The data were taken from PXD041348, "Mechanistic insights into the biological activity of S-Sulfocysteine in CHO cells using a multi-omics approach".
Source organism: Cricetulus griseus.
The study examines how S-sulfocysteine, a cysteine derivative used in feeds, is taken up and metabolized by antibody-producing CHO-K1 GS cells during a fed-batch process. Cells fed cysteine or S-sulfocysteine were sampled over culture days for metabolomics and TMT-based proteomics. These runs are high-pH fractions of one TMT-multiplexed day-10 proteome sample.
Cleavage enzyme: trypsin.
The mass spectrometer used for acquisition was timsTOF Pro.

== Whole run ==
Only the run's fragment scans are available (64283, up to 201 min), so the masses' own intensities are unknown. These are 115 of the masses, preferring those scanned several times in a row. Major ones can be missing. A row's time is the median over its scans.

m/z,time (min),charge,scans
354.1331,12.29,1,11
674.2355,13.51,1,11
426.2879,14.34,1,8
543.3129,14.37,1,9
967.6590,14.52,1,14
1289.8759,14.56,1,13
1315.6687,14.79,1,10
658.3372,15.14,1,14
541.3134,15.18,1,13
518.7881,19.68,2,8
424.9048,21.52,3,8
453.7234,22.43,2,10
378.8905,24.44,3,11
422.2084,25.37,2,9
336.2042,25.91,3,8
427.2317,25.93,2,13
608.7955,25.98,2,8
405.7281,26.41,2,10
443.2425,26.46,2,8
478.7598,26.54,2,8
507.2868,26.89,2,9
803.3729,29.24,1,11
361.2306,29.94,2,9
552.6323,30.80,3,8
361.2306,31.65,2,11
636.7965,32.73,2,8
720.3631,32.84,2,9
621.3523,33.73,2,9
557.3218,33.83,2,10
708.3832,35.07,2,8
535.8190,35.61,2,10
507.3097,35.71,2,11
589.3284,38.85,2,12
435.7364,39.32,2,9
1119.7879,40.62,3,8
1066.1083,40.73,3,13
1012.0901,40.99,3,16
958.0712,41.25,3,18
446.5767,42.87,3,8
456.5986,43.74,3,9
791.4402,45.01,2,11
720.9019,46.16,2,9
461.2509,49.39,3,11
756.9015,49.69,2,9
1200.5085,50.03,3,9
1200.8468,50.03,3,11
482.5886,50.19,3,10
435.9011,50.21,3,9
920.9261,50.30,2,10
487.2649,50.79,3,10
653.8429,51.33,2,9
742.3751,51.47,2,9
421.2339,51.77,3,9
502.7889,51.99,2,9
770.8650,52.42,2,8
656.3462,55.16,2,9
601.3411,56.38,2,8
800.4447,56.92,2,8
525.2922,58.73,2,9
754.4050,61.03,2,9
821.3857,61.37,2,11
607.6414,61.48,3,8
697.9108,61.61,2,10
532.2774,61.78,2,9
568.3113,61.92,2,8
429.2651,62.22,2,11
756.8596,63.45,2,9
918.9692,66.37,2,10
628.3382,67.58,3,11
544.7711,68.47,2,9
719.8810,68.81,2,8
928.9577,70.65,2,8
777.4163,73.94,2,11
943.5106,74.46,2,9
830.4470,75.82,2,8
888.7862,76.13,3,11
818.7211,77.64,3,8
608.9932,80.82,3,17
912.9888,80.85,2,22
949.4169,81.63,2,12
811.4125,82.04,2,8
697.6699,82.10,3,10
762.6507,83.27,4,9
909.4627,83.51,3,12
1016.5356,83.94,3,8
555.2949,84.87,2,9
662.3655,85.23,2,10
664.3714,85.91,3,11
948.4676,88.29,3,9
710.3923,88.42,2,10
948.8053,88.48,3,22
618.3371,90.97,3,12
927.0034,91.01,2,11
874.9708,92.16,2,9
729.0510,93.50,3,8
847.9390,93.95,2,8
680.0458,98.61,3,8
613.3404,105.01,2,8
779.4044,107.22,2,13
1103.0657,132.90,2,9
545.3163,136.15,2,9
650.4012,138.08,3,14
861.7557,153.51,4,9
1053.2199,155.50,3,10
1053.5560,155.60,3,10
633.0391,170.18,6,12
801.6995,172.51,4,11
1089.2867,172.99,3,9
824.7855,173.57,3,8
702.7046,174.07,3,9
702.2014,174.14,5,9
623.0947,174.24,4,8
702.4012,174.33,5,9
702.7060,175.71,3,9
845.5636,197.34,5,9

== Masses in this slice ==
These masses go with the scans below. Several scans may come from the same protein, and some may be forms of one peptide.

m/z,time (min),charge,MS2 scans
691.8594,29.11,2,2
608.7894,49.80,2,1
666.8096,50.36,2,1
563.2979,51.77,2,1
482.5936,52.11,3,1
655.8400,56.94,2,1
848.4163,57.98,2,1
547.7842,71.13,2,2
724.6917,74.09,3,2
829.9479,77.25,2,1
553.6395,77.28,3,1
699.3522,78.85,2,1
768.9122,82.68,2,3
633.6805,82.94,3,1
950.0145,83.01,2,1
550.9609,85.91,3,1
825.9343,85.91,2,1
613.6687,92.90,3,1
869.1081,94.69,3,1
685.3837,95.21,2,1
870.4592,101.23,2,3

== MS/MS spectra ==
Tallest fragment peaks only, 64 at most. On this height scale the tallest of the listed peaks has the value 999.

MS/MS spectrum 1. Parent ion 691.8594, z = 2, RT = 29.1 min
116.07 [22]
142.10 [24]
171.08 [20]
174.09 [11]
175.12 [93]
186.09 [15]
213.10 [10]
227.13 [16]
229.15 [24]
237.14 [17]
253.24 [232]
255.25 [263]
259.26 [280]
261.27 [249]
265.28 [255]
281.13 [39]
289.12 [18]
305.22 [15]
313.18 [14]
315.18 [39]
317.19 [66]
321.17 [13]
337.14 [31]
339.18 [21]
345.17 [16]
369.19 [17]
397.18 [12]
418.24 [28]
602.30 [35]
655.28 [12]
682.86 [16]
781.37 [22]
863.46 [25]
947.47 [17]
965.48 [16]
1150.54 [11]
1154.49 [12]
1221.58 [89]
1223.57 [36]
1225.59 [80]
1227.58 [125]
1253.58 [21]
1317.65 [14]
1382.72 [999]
Assignments:
175.12,y1
418.24,y4
965.48,b7
947.47,b7-H2O
682.86,precursor-H2O^2+
1382.72,precursor
Match: (+304.21)-SQGTSAEGSVR
Probability: 60%
Close rivals: other (40%)

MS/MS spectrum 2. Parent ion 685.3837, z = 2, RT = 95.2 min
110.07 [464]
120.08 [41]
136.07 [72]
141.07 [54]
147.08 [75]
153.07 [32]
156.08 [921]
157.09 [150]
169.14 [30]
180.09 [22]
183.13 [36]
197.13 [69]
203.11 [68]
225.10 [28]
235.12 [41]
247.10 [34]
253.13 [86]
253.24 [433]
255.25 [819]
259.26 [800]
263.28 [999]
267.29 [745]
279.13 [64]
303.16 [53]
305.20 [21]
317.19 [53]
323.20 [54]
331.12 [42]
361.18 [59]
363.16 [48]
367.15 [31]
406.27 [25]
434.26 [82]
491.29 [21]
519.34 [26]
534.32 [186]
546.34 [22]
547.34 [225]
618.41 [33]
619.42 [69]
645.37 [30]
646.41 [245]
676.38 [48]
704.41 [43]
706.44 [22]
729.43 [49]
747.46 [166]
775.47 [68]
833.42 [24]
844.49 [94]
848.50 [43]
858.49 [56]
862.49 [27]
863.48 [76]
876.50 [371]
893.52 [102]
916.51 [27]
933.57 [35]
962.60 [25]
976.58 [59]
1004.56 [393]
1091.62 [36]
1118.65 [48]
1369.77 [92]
Assignments:
156.08,y1
253.13,y2
434.26,b1
547.34,b2
646.41,b3
747.46,b4
876.50,b5
1004.56,b6
235.12,y2-H2O
303.16,y5-H2O^2+
729.43,b4-H2O
858.49,b5-H2O
406.27,a1
519.34,a2
618.41,a3
848.50,a5
676.38,precursor-H2O^2+
1369.77,precursor
110.07,Imm-H
Match: (+304.21)-ELVTEQLPH
Probability: 99%

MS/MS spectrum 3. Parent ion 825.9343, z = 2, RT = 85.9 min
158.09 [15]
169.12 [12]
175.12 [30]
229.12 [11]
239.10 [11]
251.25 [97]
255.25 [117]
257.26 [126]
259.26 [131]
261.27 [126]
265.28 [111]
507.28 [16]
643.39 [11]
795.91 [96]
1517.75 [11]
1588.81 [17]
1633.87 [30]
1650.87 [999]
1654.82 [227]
Assignments:
175.12,y1
158.09,y1-NH3
Match: (+304.21)-ENEAVAPVFTNR
Probability: 60%
Close rivals: other (40%)

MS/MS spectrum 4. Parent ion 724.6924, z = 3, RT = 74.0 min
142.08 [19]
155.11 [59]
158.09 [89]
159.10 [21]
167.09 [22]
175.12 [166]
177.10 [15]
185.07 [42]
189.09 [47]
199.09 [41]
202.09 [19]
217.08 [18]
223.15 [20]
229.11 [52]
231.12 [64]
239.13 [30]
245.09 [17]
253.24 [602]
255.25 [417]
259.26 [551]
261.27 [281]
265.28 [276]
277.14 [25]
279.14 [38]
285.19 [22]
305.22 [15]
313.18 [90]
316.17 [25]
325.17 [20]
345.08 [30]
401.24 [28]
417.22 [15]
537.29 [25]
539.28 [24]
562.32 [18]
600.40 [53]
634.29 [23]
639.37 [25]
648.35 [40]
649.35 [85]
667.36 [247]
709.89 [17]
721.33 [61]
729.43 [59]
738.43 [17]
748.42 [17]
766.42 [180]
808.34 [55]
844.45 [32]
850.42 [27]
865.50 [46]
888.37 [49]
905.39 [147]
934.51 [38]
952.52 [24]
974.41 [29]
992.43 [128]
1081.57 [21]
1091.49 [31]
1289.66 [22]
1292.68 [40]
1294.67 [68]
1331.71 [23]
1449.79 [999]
Assignments:
175.12,y1
808.34,y7
905.39,y8
992.43,y9
1091.49,y10
667.36,b4
766.42,b5
865.50,b6
952.52,b7
1081.57,b8
158.09,y1-NH3
888.37,y8-NH3
974.41,y9-H2O
562.32,b3-H2O
649.35,b4-H2O
748.42,b5-H2O
934.51,b7-H2O
738.43,a5
Match: (+304.21)-SSTSVVSEVSPSSETDNR
Probability: 99%

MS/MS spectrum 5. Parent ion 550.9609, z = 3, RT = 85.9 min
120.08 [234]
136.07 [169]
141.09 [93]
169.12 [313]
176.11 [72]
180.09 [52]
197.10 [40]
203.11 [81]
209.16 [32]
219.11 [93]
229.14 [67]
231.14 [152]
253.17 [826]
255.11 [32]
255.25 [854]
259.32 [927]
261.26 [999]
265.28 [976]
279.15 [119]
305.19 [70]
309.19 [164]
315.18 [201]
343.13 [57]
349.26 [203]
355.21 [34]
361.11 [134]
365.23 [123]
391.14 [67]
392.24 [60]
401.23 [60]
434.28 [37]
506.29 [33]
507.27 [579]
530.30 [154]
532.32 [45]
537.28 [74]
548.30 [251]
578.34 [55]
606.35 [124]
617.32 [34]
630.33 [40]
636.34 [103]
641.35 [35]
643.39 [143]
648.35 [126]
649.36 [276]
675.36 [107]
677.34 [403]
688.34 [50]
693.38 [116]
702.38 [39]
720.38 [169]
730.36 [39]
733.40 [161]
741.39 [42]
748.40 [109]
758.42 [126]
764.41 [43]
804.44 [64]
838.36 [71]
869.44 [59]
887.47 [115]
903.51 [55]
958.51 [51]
Assignments:
537.28,y4
636.34,y5
733.40,y6
804.44,y7
903.51,y8
548.30,b2
677.34,b3
730.36,b4-H2O
120.08,Imm-F
Match: (+304.21)-ENEAVAPVFTNR
Probability: 90%

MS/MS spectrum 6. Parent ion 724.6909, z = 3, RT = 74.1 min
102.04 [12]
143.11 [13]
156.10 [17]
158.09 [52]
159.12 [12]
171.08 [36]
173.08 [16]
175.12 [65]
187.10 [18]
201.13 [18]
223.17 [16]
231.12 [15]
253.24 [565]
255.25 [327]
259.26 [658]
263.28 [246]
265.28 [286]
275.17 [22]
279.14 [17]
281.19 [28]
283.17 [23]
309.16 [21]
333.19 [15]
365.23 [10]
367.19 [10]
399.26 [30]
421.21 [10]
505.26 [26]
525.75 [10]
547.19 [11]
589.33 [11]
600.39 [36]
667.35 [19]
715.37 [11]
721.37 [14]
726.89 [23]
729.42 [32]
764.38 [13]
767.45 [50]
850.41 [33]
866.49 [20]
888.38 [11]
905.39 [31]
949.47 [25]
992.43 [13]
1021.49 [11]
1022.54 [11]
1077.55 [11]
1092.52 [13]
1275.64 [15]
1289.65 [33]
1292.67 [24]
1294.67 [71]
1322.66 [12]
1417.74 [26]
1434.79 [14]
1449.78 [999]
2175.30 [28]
The same precursor as scan 4 and at about the same time. Shared peaks include scan 4's b4, y1, y8 and y9.
Assignments:
175.12,y1
905.39,y8
992.43,y9
667.35,b4
158.09,y1-NH3
888.38,y8-NH3
Match: (+304.21)-SSTSVVSEVSPSSETDNR
Probability: 60%
Close rivals: other (40%)

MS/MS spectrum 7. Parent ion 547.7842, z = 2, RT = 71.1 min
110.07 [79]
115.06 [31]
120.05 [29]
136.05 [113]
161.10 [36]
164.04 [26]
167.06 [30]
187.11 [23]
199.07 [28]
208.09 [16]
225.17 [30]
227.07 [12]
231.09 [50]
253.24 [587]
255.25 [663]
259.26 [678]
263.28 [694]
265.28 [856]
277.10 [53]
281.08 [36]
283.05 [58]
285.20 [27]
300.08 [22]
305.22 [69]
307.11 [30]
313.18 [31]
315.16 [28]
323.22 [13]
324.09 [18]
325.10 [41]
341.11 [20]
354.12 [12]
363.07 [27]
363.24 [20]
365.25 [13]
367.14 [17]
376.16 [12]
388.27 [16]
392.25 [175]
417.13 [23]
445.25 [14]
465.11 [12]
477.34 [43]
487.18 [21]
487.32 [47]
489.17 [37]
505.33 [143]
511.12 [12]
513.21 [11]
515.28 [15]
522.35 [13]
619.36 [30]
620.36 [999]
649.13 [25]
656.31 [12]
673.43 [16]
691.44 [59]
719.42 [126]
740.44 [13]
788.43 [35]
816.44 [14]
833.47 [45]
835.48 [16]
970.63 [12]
Assignments:
392.25,b1
505.33,b2
620.36,b3
719.42,b4
833.47,b5
487.32,b2-H2O
816.44,b5-NH3
477.34,a2
305.22,intact tag
Match: (+304.21)-SLDVNQD
Probability: 90%

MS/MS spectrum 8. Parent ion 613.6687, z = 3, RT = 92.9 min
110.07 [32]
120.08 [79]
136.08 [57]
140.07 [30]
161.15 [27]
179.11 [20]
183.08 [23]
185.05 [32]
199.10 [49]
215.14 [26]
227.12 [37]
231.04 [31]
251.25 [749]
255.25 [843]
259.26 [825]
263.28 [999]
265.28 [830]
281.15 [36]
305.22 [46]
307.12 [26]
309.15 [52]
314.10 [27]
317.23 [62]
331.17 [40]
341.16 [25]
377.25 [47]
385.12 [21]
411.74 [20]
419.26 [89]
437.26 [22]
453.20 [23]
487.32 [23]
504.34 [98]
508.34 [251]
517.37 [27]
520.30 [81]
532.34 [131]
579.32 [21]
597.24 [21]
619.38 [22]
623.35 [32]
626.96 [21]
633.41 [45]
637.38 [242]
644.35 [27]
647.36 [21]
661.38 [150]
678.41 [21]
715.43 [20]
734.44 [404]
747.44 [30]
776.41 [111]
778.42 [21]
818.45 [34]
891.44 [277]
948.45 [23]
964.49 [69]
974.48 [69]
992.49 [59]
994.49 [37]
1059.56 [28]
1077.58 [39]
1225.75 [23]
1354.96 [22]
Assignments:
508.34,y2
637.38,y3
734.44,y4
419.26,b1
532.34,b2
661.38,b3
776.41,b4
891.44,b5
992.49,b6
619.38,y3-H2O
644.35,b3-NH3
974.48,b6-H2O
504.34,a2
964.49,a6
Match: (+304.21)-NLEDDTLPEGK(+304.21)
Probability: 99%

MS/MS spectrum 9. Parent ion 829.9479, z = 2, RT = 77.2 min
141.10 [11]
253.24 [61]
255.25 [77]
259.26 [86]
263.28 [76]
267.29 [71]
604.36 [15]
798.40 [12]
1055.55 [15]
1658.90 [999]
Assignments:
1055.55,y11
604.36,b3
1658.90,precursor
Match: (+304.21)-AVEPAEASLGPGTR
Probability: 60%
Close rivals: (+304.21)-AVEC(+57.02)PPPRTTAR (10%); other (30%)
Another sequence also explains some of the peaks.

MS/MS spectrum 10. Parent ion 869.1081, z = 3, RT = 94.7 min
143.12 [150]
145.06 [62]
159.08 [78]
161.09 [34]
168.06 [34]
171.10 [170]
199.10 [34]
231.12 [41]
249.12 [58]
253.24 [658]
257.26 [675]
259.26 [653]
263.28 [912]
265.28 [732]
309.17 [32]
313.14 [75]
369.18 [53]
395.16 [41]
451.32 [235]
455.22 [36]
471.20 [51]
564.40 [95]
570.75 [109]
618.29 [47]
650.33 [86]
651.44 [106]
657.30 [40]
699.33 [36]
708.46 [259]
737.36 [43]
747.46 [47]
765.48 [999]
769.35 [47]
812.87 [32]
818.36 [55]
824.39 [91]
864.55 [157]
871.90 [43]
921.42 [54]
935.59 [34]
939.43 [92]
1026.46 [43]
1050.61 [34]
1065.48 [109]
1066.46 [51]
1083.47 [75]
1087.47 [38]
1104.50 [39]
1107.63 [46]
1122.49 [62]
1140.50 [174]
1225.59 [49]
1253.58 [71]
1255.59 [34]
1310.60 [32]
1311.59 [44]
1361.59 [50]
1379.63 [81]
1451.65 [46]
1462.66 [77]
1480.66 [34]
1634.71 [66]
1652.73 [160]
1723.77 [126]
Assignments:
451.32,y1
564.40,y2
651.44,y3
708.46,y4
765.48,y5
864.55,y6
935.59,y7
1050.61,y8
1107.63,y9
650.33,b3
737.36,b4
824.39,b5
939.43,b6
1026.46,b7
1083.47,b8
1140.50,b9
1253.58,b10
1310.60,b11
747.46,y5-H2O
921.42,b6-H2O
1122.49,b9-H2O
1379.63,b12-H2O
1480.66,b13-H2O
1652.73,b15-H2O
1723.77,b16-H2O
1225.59,a10
1311.59,b11 M+1
Match: (+304.21)-TEDSSDSGGLGSTGDAVGGSLK(+304.21)
Probability: 99%

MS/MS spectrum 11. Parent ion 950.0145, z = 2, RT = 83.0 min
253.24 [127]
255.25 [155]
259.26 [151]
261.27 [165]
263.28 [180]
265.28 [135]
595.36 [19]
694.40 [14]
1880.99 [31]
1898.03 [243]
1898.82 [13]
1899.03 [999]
Assignments:
694.40,y3
1899.03,precursor
Match: (+304.21)-GNEGTLESINEK(+304.21)
Probability: 60%
Close rivals: other (40%)

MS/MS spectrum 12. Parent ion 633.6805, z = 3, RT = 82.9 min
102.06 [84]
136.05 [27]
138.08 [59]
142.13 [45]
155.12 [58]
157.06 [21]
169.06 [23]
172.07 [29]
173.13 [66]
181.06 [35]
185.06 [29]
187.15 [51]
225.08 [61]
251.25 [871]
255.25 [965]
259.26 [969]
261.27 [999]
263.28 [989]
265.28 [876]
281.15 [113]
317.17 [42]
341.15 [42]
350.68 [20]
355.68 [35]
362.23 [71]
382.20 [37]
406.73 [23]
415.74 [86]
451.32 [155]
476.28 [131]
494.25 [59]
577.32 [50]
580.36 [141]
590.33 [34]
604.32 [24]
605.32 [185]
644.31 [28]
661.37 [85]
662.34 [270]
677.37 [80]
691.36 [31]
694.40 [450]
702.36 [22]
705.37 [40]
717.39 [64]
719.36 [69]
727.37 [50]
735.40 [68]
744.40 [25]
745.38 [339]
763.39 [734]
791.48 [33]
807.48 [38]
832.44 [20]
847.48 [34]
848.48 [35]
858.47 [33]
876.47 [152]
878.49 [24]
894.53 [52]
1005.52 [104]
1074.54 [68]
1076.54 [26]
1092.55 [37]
Assignments:
451.32,y1
580.36,y2
694.40,y3
807.48,y4
894.53,y5
362.23,b1
476.28,b2
605.32,b3
662.34,b4
763.39,b5
876.47,b6
1005.52,b7
1092.55,b8
677.37,y3-NH3
745.38,b5-H2O
1074.54,b8-H2O
577.32,a3
735.40,a5
848.48,a6
102.06,Imm-E
Match: (+304.21)-GNEGTLESINEK(+304.21)
Probability: 99%

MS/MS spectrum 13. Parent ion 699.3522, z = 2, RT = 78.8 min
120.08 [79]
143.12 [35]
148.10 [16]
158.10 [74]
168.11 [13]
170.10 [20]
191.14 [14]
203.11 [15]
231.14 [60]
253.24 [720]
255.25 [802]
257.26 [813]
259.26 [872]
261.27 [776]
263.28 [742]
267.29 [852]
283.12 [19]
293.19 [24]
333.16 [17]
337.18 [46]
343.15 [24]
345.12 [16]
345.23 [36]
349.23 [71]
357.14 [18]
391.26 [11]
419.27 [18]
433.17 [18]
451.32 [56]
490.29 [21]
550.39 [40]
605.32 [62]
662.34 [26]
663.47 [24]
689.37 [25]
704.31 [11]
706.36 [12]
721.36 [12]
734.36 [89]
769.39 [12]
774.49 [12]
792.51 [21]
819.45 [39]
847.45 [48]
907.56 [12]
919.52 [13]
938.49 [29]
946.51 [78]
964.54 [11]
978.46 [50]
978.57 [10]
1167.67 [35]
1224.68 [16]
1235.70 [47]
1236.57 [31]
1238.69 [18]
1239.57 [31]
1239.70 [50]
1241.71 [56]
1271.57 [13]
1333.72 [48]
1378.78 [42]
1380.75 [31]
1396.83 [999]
Assignments:
345.23,y3
978.46,y9
662.34,b4
158.10,y1-NH3
120.08,Imm-F
Match: (+304.21)-DGNAFEDGLR
Probability: 90%
Probable co-eluting peptide: (+304.21)-NADELVK(+304.21), 2+, precursor 698.92. Ions: y1 451.32, b2 490.29, y2 550.39, b3 605.32, y3 663.47, b4 734.36, b5 847.45, b6 946.51

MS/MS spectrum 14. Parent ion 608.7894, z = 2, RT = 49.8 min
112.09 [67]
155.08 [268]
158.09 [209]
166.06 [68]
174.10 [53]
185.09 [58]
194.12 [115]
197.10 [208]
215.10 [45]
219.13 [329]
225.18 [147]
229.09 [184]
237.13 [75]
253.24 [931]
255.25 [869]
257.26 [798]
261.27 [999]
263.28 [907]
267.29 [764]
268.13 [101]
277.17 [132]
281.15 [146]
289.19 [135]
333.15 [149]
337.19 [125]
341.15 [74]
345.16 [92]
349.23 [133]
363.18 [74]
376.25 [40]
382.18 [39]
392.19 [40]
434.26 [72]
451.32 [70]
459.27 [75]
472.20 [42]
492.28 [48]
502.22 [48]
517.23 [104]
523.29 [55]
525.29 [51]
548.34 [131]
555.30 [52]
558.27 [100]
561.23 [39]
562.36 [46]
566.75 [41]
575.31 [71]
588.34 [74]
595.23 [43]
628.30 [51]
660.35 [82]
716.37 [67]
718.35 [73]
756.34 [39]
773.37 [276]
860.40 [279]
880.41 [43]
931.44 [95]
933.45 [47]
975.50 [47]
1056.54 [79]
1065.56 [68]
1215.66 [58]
Assignments:
459.27,y5
773.37,y8
860.40,y9
931.44,y10
215.10,b2
756.34,y8-NH3
268.13,b3-H2O
112.09,Imm-R-NH3
Match: (+42.01)-ATAASGPC(+57.02)VGGAR
Probability: 90%

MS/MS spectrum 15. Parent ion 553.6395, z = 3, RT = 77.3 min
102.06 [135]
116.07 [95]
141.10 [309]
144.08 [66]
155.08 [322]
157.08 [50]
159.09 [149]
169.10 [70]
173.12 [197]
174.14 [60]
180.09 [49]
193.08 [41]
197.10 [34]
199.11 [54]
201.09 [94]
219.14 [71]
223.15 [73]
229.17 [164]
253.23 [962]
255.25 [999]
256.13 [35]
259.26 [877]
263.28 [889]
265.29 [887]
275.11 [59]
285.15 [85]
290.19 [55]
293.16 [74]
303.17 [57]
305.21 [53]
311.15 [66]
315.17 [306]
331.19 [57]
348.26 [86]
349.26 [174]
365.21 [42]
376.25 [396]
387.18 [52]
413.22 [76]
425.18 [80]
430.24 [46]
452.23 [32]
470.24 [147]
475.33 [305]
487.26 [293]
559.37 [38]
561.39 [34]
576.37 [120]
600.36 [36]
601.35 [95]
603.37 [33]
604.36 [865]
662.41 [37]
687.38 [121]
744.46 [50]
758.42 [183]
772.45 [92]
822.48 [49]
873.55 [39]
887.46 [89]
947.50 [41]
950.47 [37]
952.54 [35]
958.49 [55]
Assignments:
430.24,y4
487.26,y5
687.38,y7
758.42,y8
887.46,y9
958.49,y10
376.25,b1
475.33,b2
604.36,b3
772.45,b5
413.22,y4-NH3
470.24,y5-NH3
348.26,a1
576.37,a3
744.46,a5
256.13,int PGT
Match: (+304.21)-AVEPAEASLGPGTR
Probability: 99%

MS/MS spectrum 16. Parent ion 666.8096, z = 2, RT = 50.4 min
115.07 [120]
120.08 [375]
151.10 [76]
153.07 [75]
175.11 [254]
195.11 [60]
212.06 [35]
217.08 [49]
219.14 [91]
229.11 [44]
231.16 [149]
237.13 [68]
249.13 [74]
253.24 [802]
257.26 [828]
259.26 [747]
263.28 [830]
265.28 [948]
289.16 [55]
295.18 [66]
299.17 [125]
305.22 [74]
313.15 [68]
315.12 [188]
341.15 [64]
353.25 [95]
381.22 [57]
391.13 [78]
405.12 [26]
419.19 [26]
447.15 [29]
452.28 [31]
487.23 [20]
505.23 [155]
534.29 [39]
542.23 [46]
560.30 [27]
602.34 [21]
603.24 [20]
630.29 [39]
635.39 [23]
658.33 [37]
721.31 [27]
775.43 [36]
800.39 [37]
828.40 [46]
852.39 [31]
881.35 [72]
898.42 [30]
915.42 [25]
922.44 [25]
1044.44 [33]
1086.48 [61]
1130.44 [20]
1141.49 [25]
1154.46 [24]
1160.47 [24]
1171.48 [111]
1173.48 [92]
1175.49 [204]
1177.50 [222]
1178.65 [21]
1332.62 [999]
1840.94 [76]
Assignments:
289.16,y2
505.23,y4
721.31,y6
881.35,y7
452.28,b1
828.40,b4
915.42,b5
1044.44,b6
487.23,y4-H2O
603.24,y5-NH3
1141.49,b7-NH3
800.39,a4
1332.62,precursor
120.08,Imm-F
Match: (+304.21)-FC(+57.02)TDSENR
Probability: 90%

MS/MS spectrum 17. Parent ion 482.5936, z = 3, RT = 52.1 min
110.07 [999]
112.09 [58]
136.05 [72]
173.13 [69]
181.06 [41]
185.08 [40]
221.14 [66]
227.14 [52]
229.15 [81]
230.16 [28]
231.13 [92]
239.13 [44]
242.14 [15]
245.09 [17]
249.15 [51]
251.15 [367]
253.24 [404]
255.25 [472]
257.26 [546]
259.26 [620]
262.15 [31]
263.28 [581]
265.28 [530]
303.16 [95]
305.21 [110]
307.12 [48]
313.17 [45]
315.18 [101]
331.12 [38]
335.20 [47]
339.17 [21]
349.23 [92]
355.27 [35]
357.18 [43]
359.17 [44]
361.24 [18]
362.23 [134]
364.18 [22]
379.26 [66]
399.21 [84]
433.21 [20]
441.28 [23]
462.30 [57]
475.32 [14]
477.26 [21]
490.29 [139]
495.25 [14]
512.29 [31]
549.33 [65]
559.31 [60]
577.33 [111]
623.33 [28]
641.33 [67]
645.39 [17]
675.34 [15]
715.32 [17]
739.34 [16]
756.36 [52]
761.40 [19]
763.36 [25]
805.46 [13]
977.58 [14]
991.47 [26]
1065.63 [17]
Assignments:
262.15,y2
399.21,y3
512.29,y4
641.33,y5
756.36,y6
362.23,b1
490.29,b2
577.33,b3
623.33,y5-H2O
739.34,y6-NH3
559.31,b3-H2O
462.30,a2
549.33,a3
110.07,Imm-H
305.21,intact tag
Match: (+304.21)-GQSLDELHSR
Probability: 99%

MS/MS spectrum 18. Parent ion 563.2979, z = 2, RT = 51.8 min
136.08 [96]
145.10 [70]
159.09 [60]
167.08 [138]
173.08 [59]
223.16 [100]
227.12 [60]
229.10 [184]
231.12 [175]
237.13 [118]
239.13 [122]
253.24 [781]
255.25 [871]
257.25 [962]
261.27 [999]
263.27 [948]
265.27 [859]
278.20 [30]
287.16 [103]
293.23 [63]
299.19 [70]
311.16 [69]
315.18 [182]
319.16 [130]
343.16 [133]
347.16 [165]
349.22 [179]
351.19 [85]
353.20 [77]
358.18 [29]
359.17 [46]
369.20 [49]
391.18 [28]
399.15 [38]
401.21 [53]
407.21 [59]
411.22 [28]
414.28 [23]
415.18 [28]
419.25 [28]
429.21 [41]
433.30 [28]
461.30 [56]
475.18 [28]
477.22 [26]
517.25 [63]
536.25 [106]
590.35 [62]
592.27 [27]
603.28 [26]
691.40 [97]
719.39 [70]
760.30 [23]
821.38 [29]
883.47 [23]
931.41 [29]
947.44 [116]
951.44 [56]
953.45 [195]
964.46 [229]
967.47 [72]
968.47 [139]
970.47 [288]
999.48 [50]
Assignments:
407.21,y3
536.25,y4
461.30,b2
590.35,b3
719.39,b4
Match: (+304.21)-GVEEMTR
Probability: 80%
Close rivals: other (20%)

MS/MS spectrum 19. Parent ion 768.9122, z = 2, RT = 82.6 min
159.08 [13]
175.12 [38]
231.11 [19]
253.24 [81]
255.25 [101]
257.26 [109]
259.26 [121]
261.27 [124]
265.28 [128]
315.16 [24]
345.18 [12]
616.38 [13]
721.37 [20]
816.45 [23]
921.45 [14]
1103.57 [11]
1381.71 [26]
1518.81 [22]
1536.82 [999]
Assignments:
175.12,y1
616.38,y5
816.45,y7
1103.57,y10
721.37,b4
921.45,b6
1536.82,precursor
Match: (+304.21)-EATDAELSQLR
Probability: 90%

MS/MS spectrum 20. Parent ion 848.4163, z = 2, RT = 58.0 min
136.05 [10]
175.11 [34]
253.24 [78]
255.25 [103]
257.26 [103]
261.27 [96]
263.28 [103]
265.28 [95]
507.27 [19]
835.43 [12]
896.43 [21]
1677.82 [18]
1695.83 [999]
Assignments:
507.27,b2
835.43,b5
1695.83,precursor
Match: (+304.21)-SDISQPASQDGMR
Probability: 60%
Close rivals: other (40%)

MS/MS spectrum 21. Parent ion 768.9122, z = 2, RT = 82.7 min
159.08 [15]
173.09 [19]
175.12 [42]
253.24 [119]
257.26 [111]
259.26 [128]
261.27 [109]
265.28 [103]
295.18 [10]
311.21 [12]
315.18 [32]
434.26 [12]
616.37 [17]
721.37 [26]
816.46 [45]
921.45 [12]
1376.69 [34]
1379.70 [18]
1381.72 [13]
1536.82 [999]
The same precursor as scan 19 and at about the same time. The peaks in common include scan 19's b4, b6, y1, y5 and y7.
Assignments:
175.12,y1
616.37,y5
816.46,y7
434.26,b1
721.37,b4
921.45,b6
1536.82,precursor
Match: (+304.21)-EATDAELSQLR
Probability: 90%

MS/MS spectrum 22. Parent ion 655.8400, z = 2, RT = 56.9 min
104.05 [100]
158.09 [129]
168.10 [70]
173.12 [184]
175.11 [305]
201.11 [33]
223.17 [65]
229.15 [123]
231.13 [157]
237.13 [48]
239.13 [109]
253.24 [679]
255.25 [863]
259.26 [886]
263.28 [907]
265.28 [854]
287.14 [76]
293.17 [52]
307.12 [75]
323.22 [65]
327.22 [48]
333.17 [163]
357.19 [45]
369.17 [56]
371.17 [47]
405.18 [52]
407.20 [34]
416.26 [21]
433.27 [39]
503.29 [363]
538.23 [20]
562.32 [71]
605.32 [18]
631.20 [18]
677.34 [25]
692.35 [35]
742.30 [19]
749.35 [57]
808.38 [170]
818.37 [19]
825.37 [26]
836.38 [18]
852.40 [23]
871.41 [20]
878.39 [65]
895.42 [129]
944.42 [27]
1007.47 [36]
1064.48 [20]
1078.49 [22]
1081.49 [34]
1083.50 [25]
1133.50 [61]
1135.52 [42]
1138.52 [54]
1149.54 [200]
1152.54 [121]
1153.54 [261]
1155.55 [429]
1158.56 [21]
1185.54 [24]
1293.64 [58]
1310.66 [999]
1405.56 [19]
Assignments:
416.26,y3
503.29,y4
749.35,y6
878.39,y7
433.27,b1
562.32,b2
808.38,b4
895.42,b5
158.09,y1-NH3
1310.66,precursor
104.05,Imm-M
Match: (+304.21)-QEMDSLQR
Probability: 90%

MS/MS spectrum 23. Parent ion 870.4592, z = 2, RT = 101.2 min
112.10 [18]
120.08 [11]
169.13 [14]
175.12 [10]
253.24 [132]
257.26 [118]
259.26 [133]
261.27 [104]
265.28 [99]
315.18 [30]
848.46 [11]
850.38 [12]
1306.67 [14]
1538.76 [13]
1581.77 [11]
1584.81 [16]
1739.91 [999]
Assignments:
175.12,y1
1306.67,y11
1739.91,precursor
120.08,Imm-F
Match: (+304.21)-EQETPVFTELSR
Probability: 60%
Close rivals: other (40%)

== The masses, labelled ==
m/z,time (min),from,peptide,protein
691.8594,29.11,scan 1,(+304.21)-SQGTSAEGSVR (uncertain),"Golga3, if the peptide is right"
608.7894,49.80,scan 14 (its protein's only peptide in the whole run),(+42.01)-ATAASGPC(+57.02)VGGAR,Ndc1 (rests on one peptide)
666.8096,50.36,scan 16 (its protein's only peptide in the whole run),(+304.21)-FC(+57.02)TDSENR,Stk38l (rests on one peptide)
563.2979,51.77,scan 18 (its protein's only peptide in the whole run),(+304.21)-GVEEMTR (uncertain),"Dnajc16, if the peptide is right (rests on one peptide)"
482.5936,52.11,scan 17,(+304.21)-GQSLDELHSR,Golga3
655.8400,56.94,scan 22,(+304.21)-QEMDSLQR,Golga3
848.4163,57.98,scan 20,(+304.21)-SDISQPASQDGMR (uncertain),"Formin-binding protein 4 (A0A8C2N581), if the peptide is right"
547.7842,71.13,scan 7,(+304.21)-SLDVNQD,Protein S100-A13 (A0A061IR84)
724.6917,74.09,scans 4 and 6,(+304.21)-SSTSVVSEVSPSSETDNR,Golga3
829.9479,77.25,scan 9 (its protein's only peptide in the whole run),(+304.21)-AVEPAEASLGPGTR (uncertain),"Txndc15, if the peptide is right (rests on one peptide)"
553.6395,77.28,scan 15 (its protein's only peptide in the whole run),(+304.21)-AVEPAEASLGPGTR,Txndc15 (rests on one peptide)
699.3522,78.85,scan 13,(+304.21)-DGNAFEDGLR,Adar
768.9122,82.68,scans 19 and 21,(+304.21)-EATDAELSQLR,Golga3
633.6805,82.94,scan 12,(+304.21)-GNEGTLESINEK(+304.21),Kin
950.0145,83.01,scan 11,(+304.21)-GNEGTLESINEK(+304.21) (uncertain),"Kin, if the peptide is right"
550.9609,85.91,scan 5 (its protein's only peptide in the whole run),(+304.21)-ENEAVAPVFTNR,Mrpl18 (rests on one peptide)
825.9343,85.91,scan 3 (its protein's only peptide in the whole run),(+304.21)-ENEAVAPVFTNR (uncertain),"Mrpl18, if the peptide is right (rests on one peptide)"
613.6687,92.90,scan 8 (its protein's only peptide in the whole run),(+304.21)-NLEDDTLPEGK(+304.21),Znf638 (rests on one peptide)
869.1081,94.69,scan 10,(+304.21)-TEDSSDSGGLGSTGDAVGGSLK(+304.21),Golga3
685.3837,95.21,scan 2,(+304.21)-ELVTEQLPH,Protein S100-A13 (A0A061IR84)
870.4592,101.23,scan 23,(+304.21)-EQETPVFTELSR (uncertain),"Kin, if the peptide is right"

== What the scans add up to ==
- Scans 2 and 7: 2 peptides of Protein S100-A13 (H671_1g1490, A0A061IR84). These scans cover residues 40-48 and 62-68 of its 234 residues.
- Scans 4, 10, 17, 19, 21 and 22: 5 peptides of Golgin subfamily A member 3 isoform X1 (Golga3, A0A9J7GW86). These scans cover residues 265-286, 290-307, 747-756, 1028-1038 and 1446-1453 of its 1501 residues. Scans 1 and 6 may belong here too.